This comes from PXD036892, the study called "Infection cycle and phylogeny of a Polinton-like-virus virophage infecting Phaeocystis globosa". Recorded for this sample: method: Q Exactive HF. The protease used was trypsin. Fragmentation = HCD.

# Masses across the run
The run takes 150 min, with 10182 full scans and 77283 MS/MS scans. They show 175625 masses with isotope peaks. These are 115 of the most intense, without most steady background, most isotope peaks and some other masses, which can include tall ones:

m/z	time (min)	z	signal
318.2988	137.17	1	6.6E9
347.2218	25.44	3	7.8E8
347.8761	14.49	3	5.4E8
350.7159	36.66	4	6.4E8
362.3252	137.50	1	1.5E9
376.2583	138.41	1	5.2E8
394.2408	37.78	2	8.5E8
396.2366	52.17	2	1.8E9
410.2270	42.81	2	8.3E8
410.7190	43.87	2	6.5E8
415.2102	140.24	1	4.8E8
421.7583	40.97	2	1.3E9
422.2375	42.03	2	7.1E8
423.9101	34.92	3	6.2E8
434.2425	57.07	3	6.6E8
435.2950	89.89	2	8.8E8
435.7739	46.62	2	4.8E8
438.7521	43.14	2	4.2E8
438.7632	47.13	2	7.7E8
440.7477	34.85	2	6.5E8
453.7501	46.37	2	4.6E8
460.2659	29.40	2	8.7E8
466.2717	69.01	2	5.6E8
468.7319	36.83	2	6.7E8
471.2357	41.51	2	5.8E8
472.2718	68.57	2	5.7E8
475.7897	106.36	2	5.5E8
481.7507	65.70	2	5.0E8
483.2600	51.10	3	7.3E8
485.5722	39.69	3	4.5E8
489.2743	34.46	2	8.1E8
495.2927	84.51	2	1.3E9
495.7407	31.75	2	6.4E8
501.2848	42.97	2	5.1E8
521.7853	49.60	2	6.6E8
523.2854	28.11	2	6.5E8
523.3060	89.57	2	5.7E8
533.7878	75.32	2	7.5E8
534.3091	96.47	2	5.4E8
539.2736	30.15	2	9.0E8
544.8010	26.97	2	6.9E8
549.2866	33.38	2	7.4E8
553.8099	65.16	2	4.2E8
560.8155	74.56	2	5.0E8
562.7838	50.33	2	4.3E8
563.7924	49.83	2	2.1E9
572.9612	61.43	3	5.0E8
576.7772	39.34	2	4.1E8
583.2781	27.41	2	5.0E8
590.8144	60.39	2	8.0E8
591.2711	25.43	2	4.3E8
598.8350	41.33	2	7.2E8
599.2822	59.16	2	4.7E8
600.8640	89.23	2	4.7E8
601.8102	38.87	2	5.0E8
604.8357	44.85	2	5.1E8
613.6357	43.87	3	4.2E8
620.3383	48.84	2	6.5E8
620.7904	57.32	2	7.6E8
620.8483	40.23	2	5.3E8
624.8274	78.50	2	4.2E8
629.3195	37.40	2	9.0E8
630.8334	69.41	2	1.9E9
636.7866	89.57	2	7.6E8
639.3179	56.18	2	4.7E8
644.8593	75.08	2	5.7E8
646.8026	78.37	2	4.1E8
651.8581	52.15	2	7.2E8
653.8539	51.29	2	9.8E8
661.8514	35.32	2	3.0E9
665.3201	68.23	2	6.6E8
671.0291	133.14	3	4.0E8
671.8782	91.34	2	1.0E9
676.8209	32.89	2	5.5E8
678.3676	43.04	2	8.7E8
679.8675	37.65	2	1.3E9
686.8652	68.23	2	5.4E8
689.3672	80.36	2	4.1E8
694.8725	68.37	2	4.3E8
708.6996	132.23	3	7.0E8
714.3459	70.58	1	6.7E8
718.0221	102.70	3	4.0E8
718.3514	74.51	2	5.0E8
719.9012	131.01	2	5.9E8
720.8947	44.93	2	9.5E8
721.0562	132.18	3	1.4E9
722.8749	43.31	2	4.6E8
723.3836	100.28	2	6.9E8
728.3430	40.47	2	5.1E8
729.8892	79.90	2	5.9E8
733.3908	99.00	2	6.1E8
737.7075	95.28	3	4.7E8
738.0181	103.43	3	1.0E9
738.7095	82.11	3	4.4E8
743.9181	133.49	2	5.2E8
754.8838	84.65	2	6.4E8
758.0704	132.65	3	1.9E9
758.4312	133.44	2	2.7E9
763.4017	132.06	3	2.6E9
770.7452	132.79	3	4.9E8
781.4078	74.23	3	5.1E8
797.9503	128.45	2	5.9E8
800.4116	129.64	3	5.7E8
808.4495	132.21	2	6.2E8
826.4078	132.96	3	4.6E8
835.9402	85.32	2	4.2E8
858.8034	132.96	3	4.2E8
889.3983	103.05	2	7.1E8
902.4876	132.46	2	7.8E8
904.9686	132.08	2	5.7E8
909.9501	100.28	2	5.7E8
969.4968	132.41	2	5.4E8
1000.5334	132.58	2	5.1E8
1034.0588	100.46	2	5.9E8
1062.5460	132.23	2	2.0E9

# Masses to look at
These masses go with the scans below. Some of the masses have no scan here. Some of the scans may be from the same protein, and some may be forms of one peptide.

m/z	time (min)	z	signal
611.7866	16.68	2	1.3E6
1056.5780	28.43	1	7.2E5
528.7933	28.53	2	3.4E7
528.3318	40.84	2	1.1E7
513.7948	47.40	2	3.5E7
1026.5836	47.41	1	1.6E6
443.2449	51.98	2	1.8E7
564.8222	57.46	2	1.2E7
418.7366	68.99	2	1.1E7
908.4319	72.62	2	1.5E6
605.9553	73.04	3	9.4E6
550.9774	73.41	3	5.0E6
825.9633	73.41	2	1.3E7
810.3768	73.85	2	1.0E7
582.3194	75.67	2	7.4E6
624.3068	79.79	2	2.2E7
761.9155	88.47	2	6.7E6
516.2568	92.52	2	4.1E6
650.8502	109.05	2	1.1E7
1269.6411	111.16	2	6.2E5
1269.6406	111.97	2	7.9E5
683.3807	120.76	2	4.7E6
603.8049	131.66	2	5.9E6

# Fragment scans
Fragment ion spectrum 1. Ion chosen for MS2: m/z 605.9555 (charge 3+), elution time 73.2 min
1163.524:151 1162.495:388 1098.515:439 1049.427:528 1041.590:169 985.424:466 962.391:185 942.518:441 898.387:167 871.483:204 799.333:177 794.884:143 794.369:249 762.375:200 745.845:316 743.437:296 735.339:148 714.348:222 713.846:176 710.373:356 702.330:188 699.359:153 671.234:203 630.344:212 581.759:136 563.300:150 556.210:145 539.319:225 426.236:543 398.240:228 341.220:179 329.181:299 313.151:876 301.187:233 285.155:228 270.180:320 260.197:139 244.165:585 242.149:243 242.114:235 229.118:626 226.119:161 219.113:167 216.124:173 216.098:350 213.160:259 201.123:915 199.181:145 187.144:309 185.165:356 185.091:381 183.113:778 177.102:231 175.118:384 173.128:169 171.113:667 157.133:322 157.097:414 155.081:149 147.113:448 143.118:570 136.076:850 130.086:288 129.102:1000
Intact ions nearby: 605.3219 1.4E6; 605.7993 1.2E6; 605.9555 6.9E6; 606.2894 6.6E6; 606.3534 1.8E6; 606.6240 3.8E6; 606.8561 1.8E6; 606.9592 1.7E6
Rank 1: LDPSGAILSYKDM[+15.9949]M[+15.9949]DK
Reliability: very high, 99%
Peak assignments: 147.11 y1, 556.21 y4, 671.23 y5, 799.33 y6, 962.39 y7, 1049.43 y8, 581.76 y9 2+, 702.33 y12 2+, 745.85 y13 2+, 794.37 y14 2+, 229.12 b2, 129.10 y1-H2O, 130.09 y1-NH3, 985.42 y8-CH4SO, 1098.52 y9-CH4SO, 713.85 y13-CH4SO 2+, 762.38 y14-CH4SO 2+, 201.12 a2, 216.10 internal-SGA, 242.11 internal-PSG, 242.15 internal-GAI, 313.15 internal-PSGA, 329.18 internal-SGAI, 426.24 internal-PSGAI, 539.32 internal-PSGAIL, 136.08 imm. Y, 714.35 y13-CH4SO 2+ isotope

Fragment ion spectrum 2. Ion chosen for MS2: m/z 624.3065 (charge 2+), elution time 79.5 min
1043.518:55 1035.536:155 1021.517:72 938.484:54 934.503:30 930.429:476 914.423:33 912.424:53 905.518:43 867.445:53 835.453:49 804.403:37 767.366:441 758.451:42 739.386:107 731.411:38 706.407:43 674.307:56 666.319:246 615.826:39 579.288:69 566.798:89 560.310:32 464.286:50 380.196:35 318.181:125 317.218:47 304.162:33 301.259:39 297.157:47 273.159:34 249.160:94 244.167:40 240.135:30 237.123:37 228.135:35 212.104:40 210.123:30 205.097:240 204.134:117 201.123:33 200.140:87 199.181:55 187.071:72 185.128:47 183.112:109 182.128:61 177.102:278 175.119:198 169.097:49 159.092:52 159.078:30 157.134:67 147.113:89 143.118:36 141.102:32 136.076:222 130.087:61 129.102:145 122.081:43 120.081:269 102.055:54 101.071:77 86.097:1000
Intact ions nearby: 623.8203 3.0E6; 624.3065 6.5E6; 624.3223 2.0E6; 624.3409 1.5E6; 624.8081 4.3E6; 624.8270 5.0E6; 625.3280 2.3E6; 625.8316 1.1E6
Rank 1: GFIYTSFQER
Reliability: very high, 99%
Peak assignments: 175.12 y1, 304.16 y2, 579.29 y4, 666.32 y5, 767.37 y6, 930.43 y7, 1043.52 y8, 205.10 b2, 318.18 b3, 912.42 y7-H2O, 177.10 a2, 86.10 imm. L/I, 101.07 imm. Q, 102.06 imm. E, 120.08 imm. F, 136.08 imm. Y
Likely also present: QVGEEELFLGK, 2+, precursor 624.83. Ions: 147.11 y1, 204.13 y2, 228.14 b2, 317.22 y3, 464.29 y4, 835.45 y7, 1021.52 y9

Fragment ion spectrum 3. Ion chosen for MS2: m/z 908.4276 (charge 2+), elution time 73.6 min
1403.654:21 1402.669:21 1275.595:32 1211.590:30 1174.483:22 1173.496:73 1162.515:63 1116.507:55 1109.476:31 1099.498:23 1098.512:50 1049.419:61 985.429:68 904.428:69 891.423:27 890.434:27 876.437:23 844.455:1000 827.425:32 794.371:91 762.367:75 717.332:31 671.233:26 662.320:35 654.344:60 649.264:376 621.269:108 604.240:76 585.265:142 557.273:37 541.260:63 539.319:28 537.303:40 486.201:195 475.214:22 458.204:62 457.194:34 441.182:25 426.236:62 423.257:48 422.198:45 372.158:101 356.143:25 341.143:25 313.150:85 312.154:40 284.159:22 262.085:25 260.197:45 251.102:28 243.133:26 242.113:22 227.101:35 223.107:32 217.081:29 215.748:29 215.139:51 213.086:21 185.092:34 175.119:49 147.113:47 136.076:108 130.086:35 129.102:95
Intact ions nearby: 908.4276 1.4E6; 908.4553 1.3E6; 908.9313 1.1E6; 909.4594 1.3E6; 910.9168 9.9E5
Same neutral mass as scan 1, at another charge and at about the same time. Recurring here: scan 1's y1, y5, y8 and y14 2+.
Rank 1: LDPSGAILSYKDM[+15.9949]M[+15.9949]DK
Reliability: high, 90%
Peak assignments: 147.11 y1, 671.23 y5, 1049.42 y8, 1162.52 y9, 1275.60 y10, 1403.65 y12, 794.37 y14 2+, 541.26 b6, 654.34 b7, 129.10 y1-H2O, 130.09 y1-NH3, 985.43 y8-CH4SO, 1098.51 y9-CH4SO, 1211.59 y10-CH4SO, 762.37 y14-CH4SO 2+, 136.08 imm. Y

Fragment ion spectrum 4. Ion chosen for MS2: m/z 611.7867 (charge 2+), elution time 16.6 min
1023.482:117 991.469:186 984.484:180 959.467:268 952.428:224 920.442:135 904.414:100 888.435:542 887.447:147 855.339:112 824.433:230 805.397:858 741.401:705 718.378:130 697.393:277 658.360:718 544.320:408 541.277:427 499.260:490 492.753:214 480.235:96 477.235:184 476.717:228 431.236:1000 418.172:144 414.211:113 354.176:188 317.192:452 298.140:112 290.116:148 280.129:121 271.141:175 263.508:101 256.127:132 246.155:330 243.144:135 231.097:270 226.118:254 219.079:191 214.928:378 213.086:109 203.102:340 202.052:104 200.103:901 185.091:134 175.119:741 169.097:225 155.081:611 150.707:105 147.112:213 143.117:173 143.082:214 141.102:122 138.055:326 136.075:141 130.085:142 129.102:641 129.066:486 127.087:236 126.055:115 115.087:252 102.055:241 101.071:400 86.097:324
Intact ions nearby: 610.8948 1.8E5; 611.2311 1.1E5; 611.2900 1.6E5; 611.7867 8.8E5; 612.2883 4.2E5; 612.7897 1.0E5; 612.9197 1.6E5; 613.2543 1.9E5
Rank 1: GAAAM[+15.9949]M[+15.9949]NINAAR
Reliability: very high, 99%
Peak assignments: 175.12 y1, 246.16 y2, 317.19 y3, 431.24 y4, 544.32 y5, 658.36 y6, 805.40 y7, 952.43 y8, 476.72 y8 2+, 1023.48 y9, 129.07 b2, 200.10 b3, 271.14 b4, 418.17 b5, 414.21 y4-NH3, 741.40 y7-CH4SO, 888.44 y8-CH4SO, 959.47 y9-CH4SO, 354.18 b5-CH4SO, 101.07 a2, 243.14 a4, 115.09 internal-AA-CO, 143.08 internal-AA, 219.08 internal-AM[+15.9949], 290.12 internal-AAM[+15.9949], 86.10 imm. L/I

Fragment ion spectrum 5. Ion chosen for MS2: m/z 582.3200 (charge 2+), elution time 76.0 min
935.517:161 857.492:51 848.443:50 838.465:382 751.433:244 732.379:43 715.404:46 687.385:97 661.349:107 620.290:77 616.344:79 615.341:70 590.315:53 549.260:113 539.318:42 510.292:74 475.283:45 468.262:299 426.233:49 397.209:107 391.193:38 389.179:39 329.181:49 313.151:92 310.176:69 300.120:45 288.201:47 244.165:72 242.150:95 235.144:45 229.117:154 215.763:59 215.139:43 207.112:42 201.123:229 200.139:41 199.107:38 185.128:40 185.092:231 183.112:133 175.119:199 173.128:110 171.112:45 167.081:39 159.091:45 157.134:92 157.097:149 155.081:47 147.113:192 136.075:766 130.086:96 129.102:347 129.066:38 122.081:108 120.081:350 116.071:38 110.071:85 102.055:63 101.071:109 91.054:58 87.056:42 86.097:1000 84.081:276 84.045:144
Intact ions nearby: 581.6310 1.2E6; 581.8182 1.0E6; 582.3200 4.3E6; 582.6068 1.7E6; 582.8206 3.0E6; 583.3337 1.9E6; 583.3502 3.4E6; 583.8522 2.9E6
Relative to scan 3, the neutral mass is about 652.22 Da lighter. The peaks in common include scan 3's y1. Moved by the same mass, divided by the ion's charge: that scan's y8 to 397.21 (y3 here), y9 to 510.29 (y4 here), y12 to 751.43 (y7 here), y14 2+ to 468.26 (y9 2+ here).
Rank 1: LDPSGAILSYK
Reliability: very high, 99%
Peak assignments: 147.11 y1, 310.18 y2, 397.21 y3, 510.29 y4, 751.43 y7, 838.47 y8, 935.52 y9, 468.26 y9 2+, 229.12 b2, 129.10 y1-H2O, 130.09 y1-NH3, 201.12 a2, 101.07 internal-GA-CO, 129.07 internal-GA, 157.10 internal-PS-CO, 157.13 internal-AI-CO, 167.08 internal-PS-H2O, 185.09 internal-PS, 185.13 internal-AI, 242.15 internal-GAI, 300.12 internal-DPS, 313.15 internal-PSGA, 329.18 internal-SGAI, 426.23 internal-PSGAI, 539.32 internal-PSGAIL, 84.08 imm. K-NH3, 86.10 imm. L/I, 136.08 imm. Y

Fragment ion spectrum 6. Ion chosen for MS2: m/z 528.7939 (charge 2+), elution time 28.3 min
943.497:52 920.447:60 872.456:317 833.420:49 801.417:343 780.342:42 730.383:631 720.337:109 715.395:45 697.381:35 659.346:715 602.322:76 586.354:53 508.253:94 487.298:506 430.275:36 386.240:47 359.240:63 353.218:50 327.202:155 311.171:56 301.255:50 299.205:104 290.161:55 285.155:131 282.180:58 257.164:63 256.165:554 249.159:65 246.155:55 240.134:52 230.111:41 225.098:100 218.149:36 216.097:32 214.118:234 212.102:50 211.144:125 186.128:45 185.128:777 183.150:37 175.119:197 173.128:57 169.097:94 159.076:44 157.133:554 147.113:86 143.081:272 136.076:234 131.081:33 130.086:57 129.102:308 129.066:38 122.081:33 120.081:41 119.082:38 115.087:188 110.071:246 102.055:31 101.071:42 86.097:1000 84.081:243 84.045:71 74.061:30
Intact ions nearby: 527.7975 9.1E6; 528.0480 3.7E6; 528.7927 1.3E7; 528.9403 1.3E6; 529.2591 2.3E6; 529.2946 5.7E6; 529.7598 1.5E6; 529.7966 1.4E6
Rank 1: LAAAAGDGALAR
Reliability: very high, 99%
Peak assignments: 175.12 y1, 246.16 y2, 359.24 y3, 430.28 y4, 487.30 y5, 602.32 y6, 659.35 y7, 730.38 y8, 801.42 y9, 872.46 y10, 943.50 y11, 185.13 b2, 256.17 b3, 327.20 b4, 157.13 a2, 299.21 a4, 101.07 internal-AG-CO, 115.09 internal-AA-CO, 129.07 internal-AG, 143.08 internal-AA, 214.12 internal-AAA, 285.16 internal-AAAA, 86.10 imm. L/I

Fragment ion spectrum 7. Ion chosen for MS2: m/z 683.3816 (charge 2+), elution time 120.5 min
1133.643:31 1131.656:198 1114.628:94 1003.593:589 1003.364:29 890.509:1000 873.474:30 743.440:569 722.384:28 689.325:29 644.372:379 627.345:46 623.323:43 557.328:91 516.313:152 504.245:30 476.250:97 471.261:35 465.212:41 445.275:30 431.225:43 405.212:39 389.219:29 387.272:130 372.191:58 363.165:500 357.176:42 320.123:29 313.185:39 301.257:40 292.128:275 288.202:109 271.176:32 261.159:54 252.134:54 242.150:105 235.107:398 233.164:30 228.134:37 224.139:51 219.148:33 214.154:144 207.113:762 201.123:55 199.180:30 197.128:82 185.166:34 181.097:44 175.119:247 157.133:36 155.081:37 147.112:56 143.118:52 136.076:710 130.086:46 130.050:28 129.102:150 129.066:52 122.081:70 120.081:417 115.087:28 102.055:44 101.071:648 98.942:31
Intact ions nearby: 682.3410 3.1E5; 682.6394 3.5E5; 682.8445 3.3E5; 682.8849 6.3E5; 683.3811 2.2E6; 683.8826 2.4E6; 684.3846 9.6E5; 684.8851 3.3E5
Rank 1: AYQLFVQEVLR
Reliability: very high, 99%
Peak assignments: 175.12 y1, 288.20 y2, 387.27 y3, 516.31 y4, 644.37 y5, 743.44 y6, 890.51 y7, 1003.59 y8, 1131.66 y9, 235.11 b2, 363.17 b3, 476.25 b4, 623.32 b5, 722.38 b6, 271.18 y2-NH3, 627.35 y5-NH3, 873.47 y7-NH3, 1114.63 y9-NH3, 557.33 y9-H2O 2+, 207.11 a2, 214.15 internal-QL-CO, 228.13 internal-VQ, 233.16 internal-LF-CO, 242.15 internal-QL, 261.16 internal-LF, 292.13 internal-YQ, 357.18 internal-VQE, 389.22 internal-QLF, 405.21 internal-YQL, 504.25 internal-FVQE, 101.07 imm. Q, 102.06 imm. E, 120.08 imm. F, 136.08 imm. Y

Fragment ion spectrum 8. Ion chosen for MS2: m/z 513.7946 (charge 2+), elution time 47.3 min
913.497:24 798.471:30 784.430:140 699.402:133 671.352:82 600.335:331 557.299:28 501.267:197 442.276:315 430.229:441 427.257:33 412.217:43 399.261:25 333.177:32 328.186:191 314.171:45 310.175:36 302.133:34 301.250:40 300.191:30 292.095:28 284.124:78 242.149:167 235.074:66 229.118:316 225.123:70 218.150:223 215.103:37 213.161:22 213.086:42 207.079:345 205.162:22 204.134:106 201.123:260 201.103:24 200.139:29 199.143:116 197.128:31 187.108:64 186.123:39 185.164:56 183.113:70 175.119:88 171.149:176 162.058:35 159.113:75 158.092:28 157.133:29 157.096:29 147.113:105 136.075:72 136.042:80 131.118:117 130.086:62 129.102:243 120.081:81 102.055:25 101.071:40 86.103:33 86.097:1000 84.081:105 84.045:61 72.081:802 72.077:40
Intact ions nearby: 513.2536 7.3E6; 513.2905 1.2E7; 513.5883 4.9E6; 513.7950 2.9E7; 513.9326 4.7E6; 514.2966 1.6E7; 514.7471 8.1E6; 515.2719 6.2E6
Rank 1: LDVVVAPDAK
Reliability: very high, 99%
Peak assignments: 147.11 y1, 218.15 y2, 333.18 y3, 430.23 y4, 501.27 y5, 600.34 y6, 699.40 y7, 798.47 y8, 913.50 y9, 229.12 b2, 328.19 b3, 427.26 b4, 129.10 y1-H2O, 130.09 y1-NH3, 200.14 y2-H2O, 412.22 y4-H2O, 310.18 b3-H2O, 201.12 a2, 300.19 a3, 399.26 a4, 171.15 internal-VV-CO, 187.11 internal-DV-CO, 199.14 internal-VV, 213.09 internal-PD, 215.10 internal-DV, 284.12 internal-APD, 314.17 internal-DVV, 72.08 imm. V, 84.08 imm. K-NH3, 86.10 imm. L/I

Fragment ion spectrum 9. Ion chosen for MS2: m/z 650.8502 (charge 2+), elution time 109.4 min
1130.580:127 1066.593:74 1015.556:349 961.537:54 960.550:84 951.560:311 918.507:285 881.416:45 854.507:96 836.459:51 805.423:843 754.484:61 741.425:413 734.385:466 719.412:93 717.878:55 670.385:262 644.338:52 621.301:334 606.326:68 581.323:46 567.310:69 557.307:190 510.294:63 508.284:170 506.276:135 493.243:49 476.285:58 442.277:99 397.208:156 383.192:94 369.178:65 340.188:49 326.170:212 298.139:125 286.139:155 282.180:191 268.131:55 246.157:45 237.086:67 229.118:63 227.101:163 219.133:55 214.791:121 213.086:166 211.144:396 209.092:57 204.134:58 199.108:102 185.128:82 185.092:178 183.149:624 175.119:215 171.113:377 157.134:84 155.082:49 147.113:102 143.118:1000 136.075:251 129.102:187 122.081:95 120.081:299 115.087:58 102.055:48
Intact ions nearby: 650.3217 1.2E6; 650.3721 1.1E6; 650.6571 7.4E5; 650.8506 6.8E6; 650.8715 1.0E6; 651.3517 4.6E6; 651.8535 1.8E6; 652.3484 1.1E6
Rank 1: GIDPLALDM[+15.9949]LAR
Reliability: very high, 99%
Peak assignments: 175.12 y1, 246.16 y2, 506.28 y4, 621.30 y5, 734.39 y6, 805.42 y7, 918.51 y8, 1015.56 y9, 508.28 y9 2+, 1130.58 y10, 171.11 b2, 286.14 b3, 383.19 b4, 567.31 b6, 442.28 y4-CH4SO, 557.31 y5-CH4SO, 670.39 y6-CH4SO, 741.43 y7-CH4SO, 854.51 y8-CH4SO, 951.56 y9-CH4SO, 476.29 y9-CH4SO 2+, 1066.59 y10-CH4SO, 268.13 b3-H2O, 143.12 a2, 157.13 internal-LA-CO, 183.15 internal-PL-CO, 185.09 internal-DP-CO, 185.13 internal-LA, 211.14 internal-PL, 213.09 internal-DP, 229.12 internal-ID, 282.18 internal-PLA, 326.17 internal-IDP, 397.21 internal-DPLA, 510.29 internal-PLALD

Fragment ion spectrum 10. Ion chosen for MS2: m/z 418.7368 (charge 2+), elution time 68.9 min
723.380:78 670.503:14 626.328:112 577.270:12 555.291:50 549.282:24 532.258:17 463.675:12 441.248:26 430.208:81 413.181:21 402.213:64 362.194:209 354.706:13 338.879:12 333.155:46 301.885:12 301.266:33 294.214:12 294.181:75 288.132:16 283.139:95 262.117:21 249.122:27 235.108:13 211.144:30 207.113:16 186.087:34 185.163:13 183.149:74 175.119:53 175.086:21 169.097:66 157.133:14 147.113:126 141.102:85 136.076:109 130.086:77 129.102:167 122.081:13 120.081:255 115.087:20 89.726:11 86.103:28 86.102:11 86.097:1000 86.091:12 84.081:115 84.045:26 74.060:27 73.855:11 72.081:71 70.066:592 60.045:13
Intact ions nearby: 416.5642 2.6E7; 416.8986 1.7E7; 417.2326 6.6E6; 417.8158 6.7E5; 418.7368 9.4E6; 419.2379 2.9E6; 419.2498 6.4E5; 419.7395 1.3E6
Rank 1: LPANFFK
Reliability: very high, 99%
Peak assignments: 147.11 y1, 294.18 y2, 441.25 y3, 555.29 y4, 626.33 y5, 723.38 y6, 362.19 y6 2+, 211.14 b2, 129.10 y1-H2O, 130.09 y1-NH3, 183.15 a2, 141.10 internal-PA-CO, 169.10 internal-PA, 186.09 internal-AN, 262.12 internal-NF, 283.14 internal-PAN, 333.16 internal-ANF, 430.21 internal-PANF, 70.07 imm. P, 84.08 imm. K-NH3, 86.10 imm. L/I, 120.08 imm. F

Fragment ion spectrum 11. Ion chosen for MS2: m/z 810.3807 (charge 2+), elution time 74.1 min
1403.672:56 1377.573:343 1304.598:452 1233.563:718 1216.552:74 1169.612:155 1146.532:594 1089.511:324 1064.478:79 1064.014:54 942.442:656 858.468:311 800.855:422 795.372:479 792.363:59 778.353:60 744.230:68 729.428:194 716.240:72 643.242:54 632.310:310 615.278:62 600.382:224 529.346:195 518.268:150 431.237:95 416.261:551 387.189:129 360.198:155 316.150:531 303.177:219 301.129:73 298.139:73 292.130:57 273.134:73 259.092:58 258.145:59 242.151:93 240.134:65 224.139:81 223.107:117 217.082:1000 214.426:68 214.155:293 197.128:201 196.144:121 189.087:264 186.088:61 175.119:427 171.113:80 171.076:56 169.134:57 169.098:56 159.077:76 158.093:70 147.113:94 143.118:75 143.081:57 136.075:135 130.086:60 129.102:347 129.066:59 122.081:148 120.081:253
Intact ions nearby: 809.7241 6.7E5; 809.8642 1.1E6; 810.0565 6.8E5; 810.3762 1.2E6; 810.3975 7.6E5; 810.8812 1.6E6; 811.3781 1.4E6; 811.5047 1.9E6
Rank 1: SEVASGFFYNSAGQR
Reliability: high, 90%
Peak assignments: 175.12 y1, 303.18 y2, 360.20 y3, 431.24 y4, 518.27 y5, 632.31 y6, 795.37 y7, 942.44 y8, 1089.51 y9, 1146.53 y10, 1233.56 y11, 1304.60 y12, 1403.67 y13, 217.08 b2, 316.15 b3, 387.19 b4, 158.09 y1-NH3, 615.28 y6-NH3, 778.35 y7-NH3, 298.14 b3-H2O, 189.09 a2, 129.07 internal-AG, 143.12 internal-VA-CO, 159.08 internal-AS, 171.11 internal-VA, 186.09 internal-GQ, 240.13 internal-VAS-H2O, 258.15 internal-VAS, 292.13 internal-SGF, 120.08 imm. F, 136.08 imm. Y

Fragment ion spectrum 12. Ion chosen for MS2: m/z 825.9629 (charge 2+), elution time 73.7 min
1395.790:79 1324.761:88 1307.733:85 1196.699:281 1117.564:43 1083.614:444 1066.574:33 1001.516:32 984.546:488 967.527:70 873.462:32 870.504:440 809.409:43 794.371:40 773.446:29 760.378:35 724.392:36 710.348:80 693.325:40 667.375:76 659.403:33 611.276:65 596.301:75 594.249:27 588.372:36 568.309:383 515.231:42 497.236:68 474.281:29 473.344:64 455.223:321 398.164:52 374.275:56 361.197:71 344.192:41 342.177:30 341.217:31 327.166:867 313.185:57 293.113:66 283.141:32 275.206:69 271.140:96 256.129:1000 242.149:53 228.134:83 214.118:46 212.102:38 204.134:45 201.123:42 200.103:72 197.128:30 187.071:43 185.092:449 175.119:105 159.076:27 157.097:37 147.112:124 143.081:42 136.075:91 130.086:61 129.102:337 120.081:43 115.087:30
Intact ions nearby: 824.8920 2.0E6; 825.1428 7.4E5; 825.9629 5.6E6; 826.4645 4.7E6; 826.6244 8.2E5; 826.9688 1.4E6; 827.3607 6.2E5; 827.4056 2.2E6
Rank 1: [+42.0106]-AAAAQLVNPNADVVKK
Reliability: very high, 99%
Peak assignments: 147.11 y1, 275.21 y2, 374.28 y3, 473.34 y4, 588.37 y5, 659.40 y6, 773.45 y7, 870.50 y8, 984.55 y9, 1083.61 y10, 1196.70 y11, 1324.76 y12, 1395.79 y13, 185.09 b2, 256.13 b3, 327.17 b4, 455.22 b5, 568.31 b6, 667.38 b7, 129.10 y1-H2O, 130.09 y1-NH3, 967.53 y9-NH3, 1307.73 y12-NH3, 157.10 a2, 228.13 a3, 115.09 internal-AA-CO, 143.08 internal-AA, 159.08 internal-AD-CO, 187.07 internal-AD, 200.10 internal-AQ, 212.10 internal-NP, 214.12 internal-VN, 242.15 internal-QL, 271.14 internal-AAQ, 283.14 internal-PNA, 313.19 internal-AQL, 341.22 internal-QLV, 342.18 internal-AAAQ, 398.16 internal-PNAD, 497.24 internal-PNADV, 596.30 internal-PNADVV

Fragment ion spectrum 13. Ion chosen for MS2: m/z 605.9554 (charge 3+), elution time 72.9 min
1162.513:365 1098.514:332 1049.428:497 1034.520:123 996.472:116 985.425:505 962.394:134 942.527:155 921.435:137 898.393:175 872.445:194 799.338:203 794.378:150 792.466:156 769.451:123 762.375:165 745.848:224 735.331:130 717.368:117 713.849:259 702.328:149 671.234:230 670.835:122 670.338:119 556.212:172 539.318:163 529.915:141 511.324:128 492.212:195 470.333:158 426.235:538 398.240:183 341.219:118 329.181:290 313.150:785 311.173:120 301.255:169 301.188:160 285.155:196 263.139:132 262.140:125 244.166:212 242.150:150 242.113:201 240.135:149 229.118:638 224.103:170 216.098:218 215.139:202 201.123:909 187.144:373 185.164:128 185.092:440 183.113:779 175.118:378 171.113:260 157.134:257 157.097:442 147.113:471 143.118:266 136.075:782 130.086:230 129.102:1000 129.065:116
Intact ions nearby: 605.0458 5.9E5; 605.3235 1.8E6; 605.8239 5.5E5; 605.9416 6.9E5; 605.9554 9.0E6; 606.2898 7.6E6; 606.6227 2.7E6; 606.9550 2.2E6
The same precursor as scan 1 and at about the same time. The peaks in common include scan 1's y4, y5, y6, y7, y8, y12 2+, y13 2+ and y14 2+.
Rank 1: LDPSGAILSYKDM[+15.9949]M[+15.9949]DK
Reliability: very high, 99%
Peak assignments: 147.11 y1, 262.14 y2, 556.21 y4, 671.23 y5, 799.34 y6, 962.39 y7, 1049.43 y8, 1162.51 y9, 702.33 y12 2+, 745.85 y13 2+, 794.38 y14 2+, 529.92 y14 3+, 229.12 b2, 129.10 y1-H2O, 130.09 y1-NH3, 492.21 y4-CH4SO, 735.33 y6-CH4SO, 898.39 y7-CH4SO, 985.43 y8-CH4SO, 1098.51 y9-CH4SO, 713.85 y13-CH4SO 2+, 762.38 y14-CH4SO 2+, 201.12 a2, 216.10 internal-SGA, 224.10 internal-PSG-H2O, 242.11 internal-PSG, 242.15 internal-GAI, 313.15 internal-PSGA, 329.18 internal-SGAI, 426.24 internal-PSGAI, 539.32 internal-PSGAIL, 136.08 imm. Y

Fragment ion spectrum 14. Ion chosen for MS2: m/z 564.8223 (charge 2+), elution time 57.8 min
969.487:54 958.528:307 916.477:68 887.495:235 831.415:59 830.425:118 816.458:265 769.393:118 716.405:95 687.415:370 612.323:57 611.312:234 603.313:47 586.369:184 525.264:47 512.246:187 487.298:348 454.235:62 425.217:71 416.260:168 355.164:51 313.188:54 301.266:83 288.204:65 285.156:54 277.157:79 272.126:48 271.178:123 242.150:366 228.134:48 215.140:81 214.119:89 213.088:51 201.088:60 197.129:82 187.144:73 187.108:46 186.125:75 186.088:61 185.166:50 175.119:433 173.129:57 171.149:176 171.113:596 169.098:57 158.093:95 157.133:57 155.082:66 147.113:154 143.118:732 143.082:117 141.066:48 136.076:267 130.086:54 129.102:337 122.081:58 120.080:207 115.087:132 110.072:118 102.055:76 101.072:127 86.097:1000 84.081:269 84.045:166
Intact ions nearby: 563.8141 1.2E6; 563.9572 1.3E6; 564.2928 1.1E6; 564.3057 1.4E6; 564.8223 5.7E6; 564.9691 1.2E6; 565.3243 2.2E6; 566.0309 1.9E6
Rank 1: AVAAETVAGALR
Reliability: very high, 99%
Peak assignments: 175.12 y1, 288.20 y2, 416.26 y4, 487.30 y5, 586.37 y6, 687.42 y7, 816.46 y8, 887.50 y9, 958.53 y10, 171.11 b2, 242.15 b3, 313.19 b4, 158.09 y1-NH3, 271.18 y2-NH3, 525.26 b6-H2O, 143.12 a2, 115.09 internal-AA-CO, 143.08 internal-AA, 201.09 internal-AE, 228.13 internal-VAG, 272.13 internal-AAE, 84.05 imm. E-H2O, 86.10 imm. L/I, 102.06 imm. E

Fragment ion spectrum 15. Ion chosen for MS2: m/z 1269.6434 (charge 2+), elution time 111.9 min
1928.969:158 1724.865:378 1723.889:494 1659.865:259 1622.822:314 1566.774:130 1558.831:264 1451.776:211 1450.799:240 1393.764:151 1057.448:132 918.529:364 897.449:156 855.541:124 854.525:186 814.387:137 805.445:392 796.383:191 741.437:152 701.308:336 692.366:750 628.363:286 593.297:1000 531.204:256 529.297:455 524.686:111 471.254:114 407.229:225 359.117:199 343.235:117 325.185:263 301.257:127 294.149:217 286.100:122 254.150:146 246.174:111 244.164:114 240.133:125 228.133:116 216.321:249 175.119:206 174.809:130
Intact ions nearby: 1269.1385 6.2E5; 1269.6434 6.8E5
Rank 1: VATAQDDITGDGTTSSVLIVGELM[+15.9949]K via the M+1 peak
Reliability: very high, 99%
Peak assignments: 294.15 y2, 407.23 y3, 593.30 y5, 692.37 y6, 805.45 y7, 918.53 y8, 1393.76 y13, 1450.80 y14, 1622.82 y16, 1723.89 y17, 471.25 b5, 701.31 b7, 814.39 b8, 343.24 y3-CH4SO, 529.30 y5-CH4SO, 628.36 y6-CH4SO, 1558.83 y16-CH4SO, 1659.87 y17-CH4SO, 254.15 b3-H2O, 325.19 b4-H2O, 796.38 b8-H2O, 897.45 b9-H2O, 244.16 a3, 359.12 internal-QDD

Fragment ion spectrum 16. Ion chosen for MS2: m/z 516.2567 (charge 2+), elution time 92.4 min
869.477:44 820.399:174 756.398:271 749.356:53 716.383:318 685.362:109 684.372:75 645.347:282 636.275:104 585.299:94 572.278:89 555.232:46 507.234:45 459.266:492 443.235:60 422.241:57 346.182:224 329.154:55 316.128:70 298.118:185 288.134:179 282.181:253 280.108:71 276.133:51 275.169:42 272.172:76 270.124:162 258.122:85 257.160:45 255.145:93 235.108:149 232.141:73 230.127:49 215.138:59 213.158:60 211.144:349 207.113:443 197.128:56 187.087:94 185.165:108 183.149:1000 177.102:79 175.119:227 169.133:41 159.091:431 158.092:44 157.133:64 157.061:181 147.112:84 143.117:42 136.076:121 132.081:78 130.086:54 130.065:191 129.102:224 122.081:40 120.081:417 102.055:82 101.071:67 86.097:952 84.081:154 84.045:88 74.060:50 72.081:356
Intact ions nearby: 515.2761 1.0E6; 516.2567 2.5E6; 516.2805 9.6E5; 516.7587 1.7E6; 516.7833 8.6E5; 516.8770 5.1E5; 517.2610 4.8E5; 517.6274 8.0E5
Rank 1: EWAWINGR
Reliability: high, 95%
Peak assignments: 175.12 y1, 232.14 y2, 346.18 y3, 459.27 y4, 645.35 y5, 716.38 y6, 316.13 b2, 158.09 y1-NH3, 329.15 y3-NH3, 298.12 b2-H2O, 555.23 b4-H2O, 102.06 a1, 288.13 a2, 84.05 imm. E-H2O, 86.10 imm. L/I, 159.09 imm. W

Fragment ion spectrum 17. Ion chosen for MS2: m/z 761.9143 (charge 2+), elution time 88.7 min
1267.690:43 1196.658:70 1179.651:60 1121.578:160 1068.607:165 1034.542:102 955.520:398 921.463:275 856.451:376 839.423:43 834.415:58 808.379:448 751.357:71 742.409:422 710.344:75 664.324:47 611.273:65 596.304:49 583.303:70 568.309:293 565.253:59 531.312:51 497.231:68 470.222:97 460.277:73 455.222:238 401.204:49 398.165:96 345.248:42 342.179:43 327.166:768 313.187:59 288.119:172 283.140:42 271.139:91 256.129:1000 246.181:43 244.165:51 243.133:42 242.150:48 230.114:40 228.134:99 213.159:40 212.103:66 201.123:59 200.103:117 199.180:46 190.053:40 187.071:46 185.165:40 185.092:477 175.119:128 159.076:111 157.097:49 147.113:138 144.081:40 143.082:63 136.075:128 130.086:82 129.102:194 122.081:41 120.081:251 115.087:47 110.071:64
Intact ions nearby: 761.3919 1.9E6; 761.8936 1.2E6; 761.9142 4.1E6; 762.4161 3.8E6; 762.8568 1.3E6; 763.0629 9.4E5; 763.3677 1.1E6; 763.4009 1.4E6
Relative to scan 12, this peptide measures about 128.10 Da lighter. Shared peaks include that scan's b2, b3, b4, b5, b6 and y1. Shifted by that mass: scan 12's y3 to 246.18 (y2 here), y4 to 345.25 (y3 here), y5 to 460.28 (y4 here), y6 to 531.31 (y5 here), y8 to 742.41 (y7 here).
Rank 1: [+42.0106]-AAAAQLVNPNADVVK
Reliability: very high, 99%
Peak assignments: 147.11 y1, 246.18 y2, 345.25 y3, 460.28 y4, 531.31 y5, 742.41 y7, 856.45 y8, 955.52 y9, 1068.61 y10, 1196.66 y11, 1267.69 y12, 185.09 b2, 256.13 b3, 327.17 b4, 455.22 b5, 568.31 b6, 129.10 y1-H2O, 130.09 y1-NH3, 839.42 y8-NH3, 157.10 a2, 228.13 a3, 115.09 internal-AA-CO, 143.08 internal-AA, 159.08 internal-AD-CO, 185.17 internal-LV-CO, 187.07 internal-AD, 200.10 internal-AQ, 212.10 internal-NP, 213.16 internal-LV, 242.15 internal-QL, 271.14 internal-AAQ, 283.14 internal-PNA, 313.19 internal-AQL, 342.18 internal-AAAQ, 398.17 internal-PNAD, 497.23 internal-PNADV, 596.30 internal-PNADVV

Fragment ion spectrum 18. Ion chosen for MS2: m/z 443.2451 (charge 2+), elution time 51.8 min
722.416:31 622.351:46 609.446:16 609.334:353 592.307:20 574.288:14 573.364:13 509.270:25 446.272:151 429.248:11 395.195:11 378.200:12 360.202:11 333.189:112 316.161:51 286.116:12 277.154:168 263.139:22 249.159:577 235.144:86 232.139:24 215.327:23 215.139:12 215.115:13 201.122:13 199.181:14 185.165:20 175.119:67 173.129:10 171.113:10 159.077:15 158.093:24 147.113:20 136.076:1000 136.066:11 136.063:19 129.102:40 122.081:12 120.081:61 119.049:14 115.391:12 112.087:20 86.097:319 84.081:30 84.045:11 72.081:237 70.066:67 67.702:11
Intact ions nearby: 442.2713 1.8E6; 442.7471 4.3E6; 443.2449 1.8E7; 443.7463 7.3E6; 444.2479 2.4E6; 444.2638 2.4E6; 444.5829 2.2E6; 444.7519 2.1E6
Rank 1: YLYITGR
Reliability: very high, 99%
Peak assignments: 175.12 y1, 232.14 y2, 333.19 y3, 446.27 y4, 609.33 y5, 722.42 y6, 277.15 b2, 158.09 y1-NH3, 215.12 y2-NH3, 316.16 y3-NH3, 429.25 y4-NH3, 592.31 y5-NH3, 249.16 a2, 159.08 internal-TG, 215.14 internal-IT, 378.20 internal-YIT, 86.10 imm. L/I, 112.09 imm. R-NH3, 136.08 imm. Y

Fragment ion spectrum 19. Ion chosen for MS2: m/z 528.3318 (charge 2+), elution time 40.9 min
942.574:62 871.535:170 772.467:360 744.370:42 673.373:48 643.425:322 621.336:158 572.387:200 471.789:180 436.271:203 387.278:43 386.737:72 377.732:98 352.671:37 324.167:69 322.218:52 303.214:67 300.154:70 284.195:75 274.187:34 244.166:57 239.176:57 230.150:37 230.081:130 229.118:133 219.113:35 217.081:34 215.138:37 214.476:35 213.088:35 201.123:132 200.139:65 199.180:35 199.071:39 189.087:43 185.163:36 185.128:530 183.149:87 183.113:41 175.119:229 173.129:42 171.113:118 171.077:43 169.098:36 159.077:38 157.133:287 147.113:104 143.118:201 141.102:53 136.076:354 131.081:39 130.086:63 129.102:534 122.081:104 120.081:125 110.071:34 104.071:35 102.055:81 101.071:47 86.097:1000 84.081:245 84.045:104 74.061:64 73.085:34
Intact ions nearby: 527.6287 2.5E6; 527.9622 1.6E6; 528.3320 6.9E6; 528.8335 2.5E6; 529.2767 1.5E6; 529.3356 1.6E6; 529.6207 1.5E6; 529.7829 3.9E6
Rank 1: LGLERAVIGK
Reliability: moderate, 65%
Next best: another sequence or form - very low, 35%
Peak assignments: 147.11 y1, 244.17 y5 2+, 643.43 y6, 322.22 y6 2+, 772.47 y7, 386.74 y7 2+, 942.57 y9, 471.79 y9 2+, 171.11 b2, 284.20 b3, 129.10 y1-H2O, 130.09 y1-NH3, 377.73 y7-H2O 2+, 143.12 a2, 300.15 internal-GLE, 84.05 imm. E-H2O, 84.08 imm. K-NH3, 86.10 imm. L/I, 102.06 imm. E

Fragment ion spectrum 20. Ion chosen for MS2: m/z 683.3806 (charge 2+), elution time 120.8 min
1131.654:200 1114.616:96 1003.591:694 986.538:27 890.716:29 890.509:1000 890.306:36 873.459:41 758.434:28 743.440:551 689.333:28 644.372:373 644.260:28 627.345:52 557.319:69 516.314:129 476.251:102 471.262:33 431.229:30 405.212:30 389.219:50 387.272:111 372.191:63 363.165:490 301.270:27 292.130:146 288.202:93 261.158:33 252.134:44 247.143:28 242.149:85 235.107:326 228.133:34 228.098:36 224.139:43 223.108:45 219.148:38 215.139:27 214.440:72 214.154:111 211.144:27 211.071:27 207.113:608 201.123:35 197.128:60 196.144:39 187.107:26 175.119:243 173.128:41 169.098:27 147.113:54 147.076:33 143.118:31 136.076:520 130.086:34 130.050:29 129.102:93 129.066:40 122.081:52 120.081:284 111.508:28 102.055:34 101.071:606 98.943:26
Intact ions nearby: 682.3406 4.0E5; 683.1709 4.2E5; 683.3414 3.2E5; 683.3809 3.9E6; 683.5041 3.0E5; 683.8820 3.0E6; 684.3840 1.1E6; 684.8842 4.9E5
Same precursor as scan 7 and at about the same time. Shared peaks include that scan's y2, y3, y4, y5, y6, y7, y8 and y9.
Rank 1: AYQLFVQEVLR
Reliability: very high, 99%
Peak assignments: 175.12 y1, 288.20 y2, 387.27 y3, 516.31 y4, 644.37 y5, 743.44 y6, 890.51 y7, 1003.59 y8, 1131.65 y9, 235.11 b2, 363.17 b3, 476.25 b4, 627.35 y5-NH3, 1114.62 y9-NH3, 557.32 y9-H2O 2+, 207.11 a2, 214.15 internal-QL-CO, 219.15 internal-FV-CO, 228.13 internal-VQ, 242.15 internal-QL, 247.14 internal-FV, 261.16 internal-LF, 292.13 internal-YQ, 389.22 internal-QLF, 405.21 internal-YQL, 101.07 imm. Q, 102.06 imm. E, 120.08 imm. F, 136.08 imm. Y

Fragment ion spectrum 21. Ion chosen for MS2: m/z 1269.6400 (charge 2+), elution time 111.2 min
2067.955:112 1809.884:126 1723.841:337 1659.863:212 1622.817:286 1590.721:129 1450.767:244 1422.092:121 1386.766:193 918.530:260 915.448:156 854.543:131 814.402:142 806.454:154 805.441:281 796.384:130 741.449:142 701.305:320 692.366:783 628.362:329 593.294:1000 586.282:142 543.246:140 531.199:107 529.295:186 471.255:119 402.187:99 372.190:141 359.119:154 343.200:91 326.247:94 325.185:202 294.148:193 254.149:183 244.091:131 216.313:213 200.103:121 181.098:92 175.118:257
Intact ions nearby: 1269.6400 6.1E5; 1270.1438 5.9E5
Rank 1: VATAQDDITGDGTTSSVLIVGELM[+15.9949]K via the M+1 peak
Reliability: very high, 99%
Peak assignments: 294.15 y2, 593.29 y5, 692.37 y6, 805.44 y7, 918.53 y8, 1450.77 y14, 1622.82 y16, 343.20 b4, 471.26 b5, 586.28 b6, 701.31 b7, 814.40 b8, 915.45 b9, 529.30 y5-CH4SO, 628.36 y6-CH4SO, 741.45 y7-CH4SO, 254.15 b3-H2O, 325.19 b4-H2O, 796.38 b8-H2O, 200.10 internal-AQ, 244.09 internal-QD, 359.12 internal-QDD, 372.19 internal-ATAQ

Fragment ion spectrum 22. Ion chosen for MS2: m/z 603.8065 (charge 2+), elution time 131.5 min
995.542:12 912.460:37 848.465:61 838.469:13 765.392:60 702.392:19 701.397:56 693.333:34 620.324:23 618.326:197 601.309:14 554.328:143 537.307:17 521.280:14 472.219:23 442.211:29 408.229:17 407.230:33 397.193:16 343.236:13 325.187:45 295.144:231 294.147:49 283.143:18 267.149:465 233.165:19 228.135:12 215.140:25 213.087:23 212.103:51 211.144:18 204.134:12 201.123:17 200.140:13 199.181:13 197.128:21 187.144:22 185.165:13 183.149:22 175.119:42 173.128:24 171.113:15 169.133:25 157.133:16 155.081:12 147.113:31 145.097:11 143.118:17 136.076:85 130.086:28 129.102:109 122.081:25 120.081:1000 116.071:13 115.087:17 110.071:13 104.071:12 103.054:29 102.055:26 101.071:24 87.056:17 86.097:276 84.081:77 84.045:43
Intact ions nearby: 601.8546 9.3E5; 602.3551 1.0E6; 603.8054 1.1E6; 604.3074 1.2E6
Rank 1: FFFFPNLM[+15.9949]K
Reliability: very high, 99%
Peak assignments: 147.11 y1, 294.15 y2, 407.23 y3, 618.33 y5, 765.39 y6, 912.46 y7, 295.14 b2, 442.21 b3, 129.10 y1-H2O, 130.09 y1-NH3, 343.24 y3-CH4SO, 554.33 y5-CH4SO, 701.40 y6-CH4SO, 848.47 y7-CH4SO, 267.15 a2, 200.14 internal-NL-CO, 212.10 internal-PN, 228.14 internal-NL, 325.19 internal-PNL, 472.22 internal-PNLM[+15.9949], 84.08 imm. K-NH3, 86.10 imm. L/I, 87.06 imm. N, 120.08 imm. F

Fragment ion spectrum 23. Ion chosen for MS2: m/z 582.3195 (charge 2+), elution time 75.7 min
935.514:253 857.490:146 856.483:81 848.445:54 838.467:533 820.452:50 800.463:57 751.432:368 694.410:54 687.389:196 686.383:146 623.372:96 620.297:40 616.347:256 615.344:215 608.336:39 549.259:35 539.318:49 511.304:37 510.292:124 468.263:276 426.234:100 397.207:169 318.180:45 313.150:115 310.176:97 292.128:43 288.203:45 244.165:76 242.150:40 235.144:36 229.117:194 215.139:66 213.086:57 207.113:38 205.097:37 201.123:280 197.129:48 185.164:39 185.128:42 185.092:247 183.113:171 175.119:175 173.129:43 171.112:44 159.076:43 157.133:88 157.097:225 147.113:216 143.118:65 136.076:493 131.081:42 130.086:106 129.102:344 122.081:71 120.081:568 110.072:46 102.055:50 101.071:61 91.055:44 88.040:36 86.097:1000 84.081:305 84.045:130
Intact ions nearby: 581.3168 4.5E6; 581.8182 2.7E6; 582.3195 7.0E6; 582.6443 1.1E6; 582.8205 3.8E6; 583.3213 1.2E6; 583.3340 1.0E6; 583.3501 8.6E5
Same precursor as scan 5 and at about the same time. Recurring here: that scan's y1, y2, y3, y4, y7, y8, y9 and y9 2+.
Rank 1: LDPSGAILSYK
Reliability: very high, 99%
Peak assignments: 147.11 y1, 310.18 y2, 397.21 y3, 510.29 y4, 623.37 y5, 694.41 y6, 751.43 y7, 838.47 y8, 935.51 y9, 468.26 y9 2+, 229.12 b2, 129.10 y1-H2O, 130.09 y1-NH3, 820.45 y8-H2O, 201.12 a2, 157.10 internal-PS-CO, 157.13 internal-AI-CO, 185.09 internal-PS, 185.13 internal-AI, 213.09 internal-DP, 242.15 internal-GAI, 313.15 internal-PSGA, 426.23 internal-PSGAI, 539.32 internal-PSGAIL, 84.08 imm. K-NH3, 86.10 imm. L/I, 88.04 imm. D, 136.08 imm. Y

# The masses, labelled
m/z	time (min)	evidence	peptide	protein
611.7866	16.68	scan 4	GAAAM[+15.9949]M[+15.9949]NINAAR	T-complex protein 1 subunit zeta (A0A7S0DY82)
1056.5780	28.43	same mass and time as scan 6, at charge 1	LAAAAGDGALAR	Acyl-[acyl-carrier-protein] desaturase (A0A7S0HJP4)
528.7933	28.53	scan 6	LAAAAGDGALAR	Acyl-[acyl-carrier-protein] desaturase (A0A7S0HJP4)
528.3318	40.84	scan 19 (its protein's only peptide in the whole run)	LGLERAVIGK (uncertain)	Uncharacterized protein (A0A7S0EGV3), if the peptide is right (rests on one peptide)
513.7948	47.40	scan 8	LDVVVAPDAK	Acyl-[acyl-carrier-protein] desaturase (A0A7S0HJP4)
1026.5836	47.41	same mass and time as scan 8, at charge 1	LDVVVAPDAK	Acyl-[acyl-carrier-protein] desaturase (A0A7S0HJP4)
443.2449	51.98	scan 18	YLYITGR	Acyl-[acyl-carrier-protein] desaturase (A0A7S0HJP4)
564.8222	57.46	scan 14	AVAAETVAGALR	Chalcone-flavonone isomerase family protein (A0A7S0EWV9)
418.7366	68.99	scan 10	LPANFFK	Chalcone-flavonone isomerase family protein (A0A7S0EWV9)
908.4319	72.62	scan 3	LDPSGAILSYKDM[+15.9949]M[+15.9949]DK	Acyl-[acyl-carrier-protein] desaturase (A0A7S0HJP4)
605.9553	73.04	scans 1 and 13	LDPSGAILSYKDM[+15.9949]M[+15.9949]DK	Acyl-[acyl-carrier-protein] desaturase (A0A7S0HJP4)
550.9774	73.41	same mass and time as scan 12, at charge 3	[+42.0106]-AAAAQLVNPNADVVKK	T-complex protein 1 subunit zeta (A0A7S0DY82)
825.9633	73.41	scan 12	[+42.0106]-AAAAQLVNPNADVVKK	T-complex protein 1 subunit zeta (A0A7S0DY82)
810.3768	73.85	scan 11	SEVASGFFYNSAGQR	T-complex protein 1 subunit zeta (A0A7S0DY82)
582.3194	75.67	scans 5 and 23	LDPSGAILSYK	Acyl-[acyl-carrier-protein] desaturase (A0A7S0HJP4)
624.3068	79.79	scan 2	GFIYTSFQER	Acyl-[acyl-carrier-protein] desaturase (A0A7S0HJP4)
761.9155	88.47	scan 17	[+42.0106]-AAAAQLVNPNADVVK	T-complex protein 1 subunit zeta (A0A7S0DY82)
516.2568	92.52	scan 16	EWAWINGR	Acyl-[acyl-carrier-protein] desaturase (A0A7S0HJP4)
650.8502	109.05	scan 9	GIDPLALDM[+15.9949]LAR	T-complex protein 1 subunit zeta (A0A7S0DY82)
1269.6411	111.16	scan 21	VATAQDDITGDGTTSSVLIVGELM[+15.9949]K via the M+1 peak	T-complex protein 1 subunit zeta (A0A7S0DY82)
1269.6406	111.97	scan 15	VATAQDDITGDGTTSSVLIVGELM[+15.9949]K via the M+1 peak	T-complex protein 1 subunit zeta (A0A7S0DY82)
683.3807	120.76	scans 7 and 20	AYQLFVQEVLR	Acyl-[acyl-carrier-protein] desaturase (A0A7S0HJP4)
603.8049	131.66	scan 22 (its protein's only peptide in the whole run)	FFFFPNLM[+15.9949]K	Protochlorophyllide reductase (A0A7S0EEA6) (rests on one peptide)

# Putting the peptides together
- Scans 1, 2, 3, 5, 6, 7, 8, 13, 16, 18, 20 and 23: 8 peptides of Acyl-[acyl-carrier-protein] desaturase (PANT1444_LOCUS8772, A0A7S0HJP4, Phaeocystis antarctica). These scans cover residues 35-44, 186-192, 221-230, 242-253, 268-294 and 387-394 of its 396 residues.
- Scans 4, 9, 11, 12, 15, 17 and 21: 6 peptides of T-complex protein 1 subunit zeta (PANT1444_LOCUS1413, A0A7S0DY82, Phaeocystis antarctica). These scans cover residues 2-29, 81-105, 247-261 and 300-311 of its 535 residues.
- Scans 10 and 14: 2 peptides of Chalcone-flavonone isomerase family protein (PANT1444_LOCUS14252, A0A7S0EWV9, Phaeocystis antarctica). These scans cover residues 41-47 and 65-76 of its 171 residues.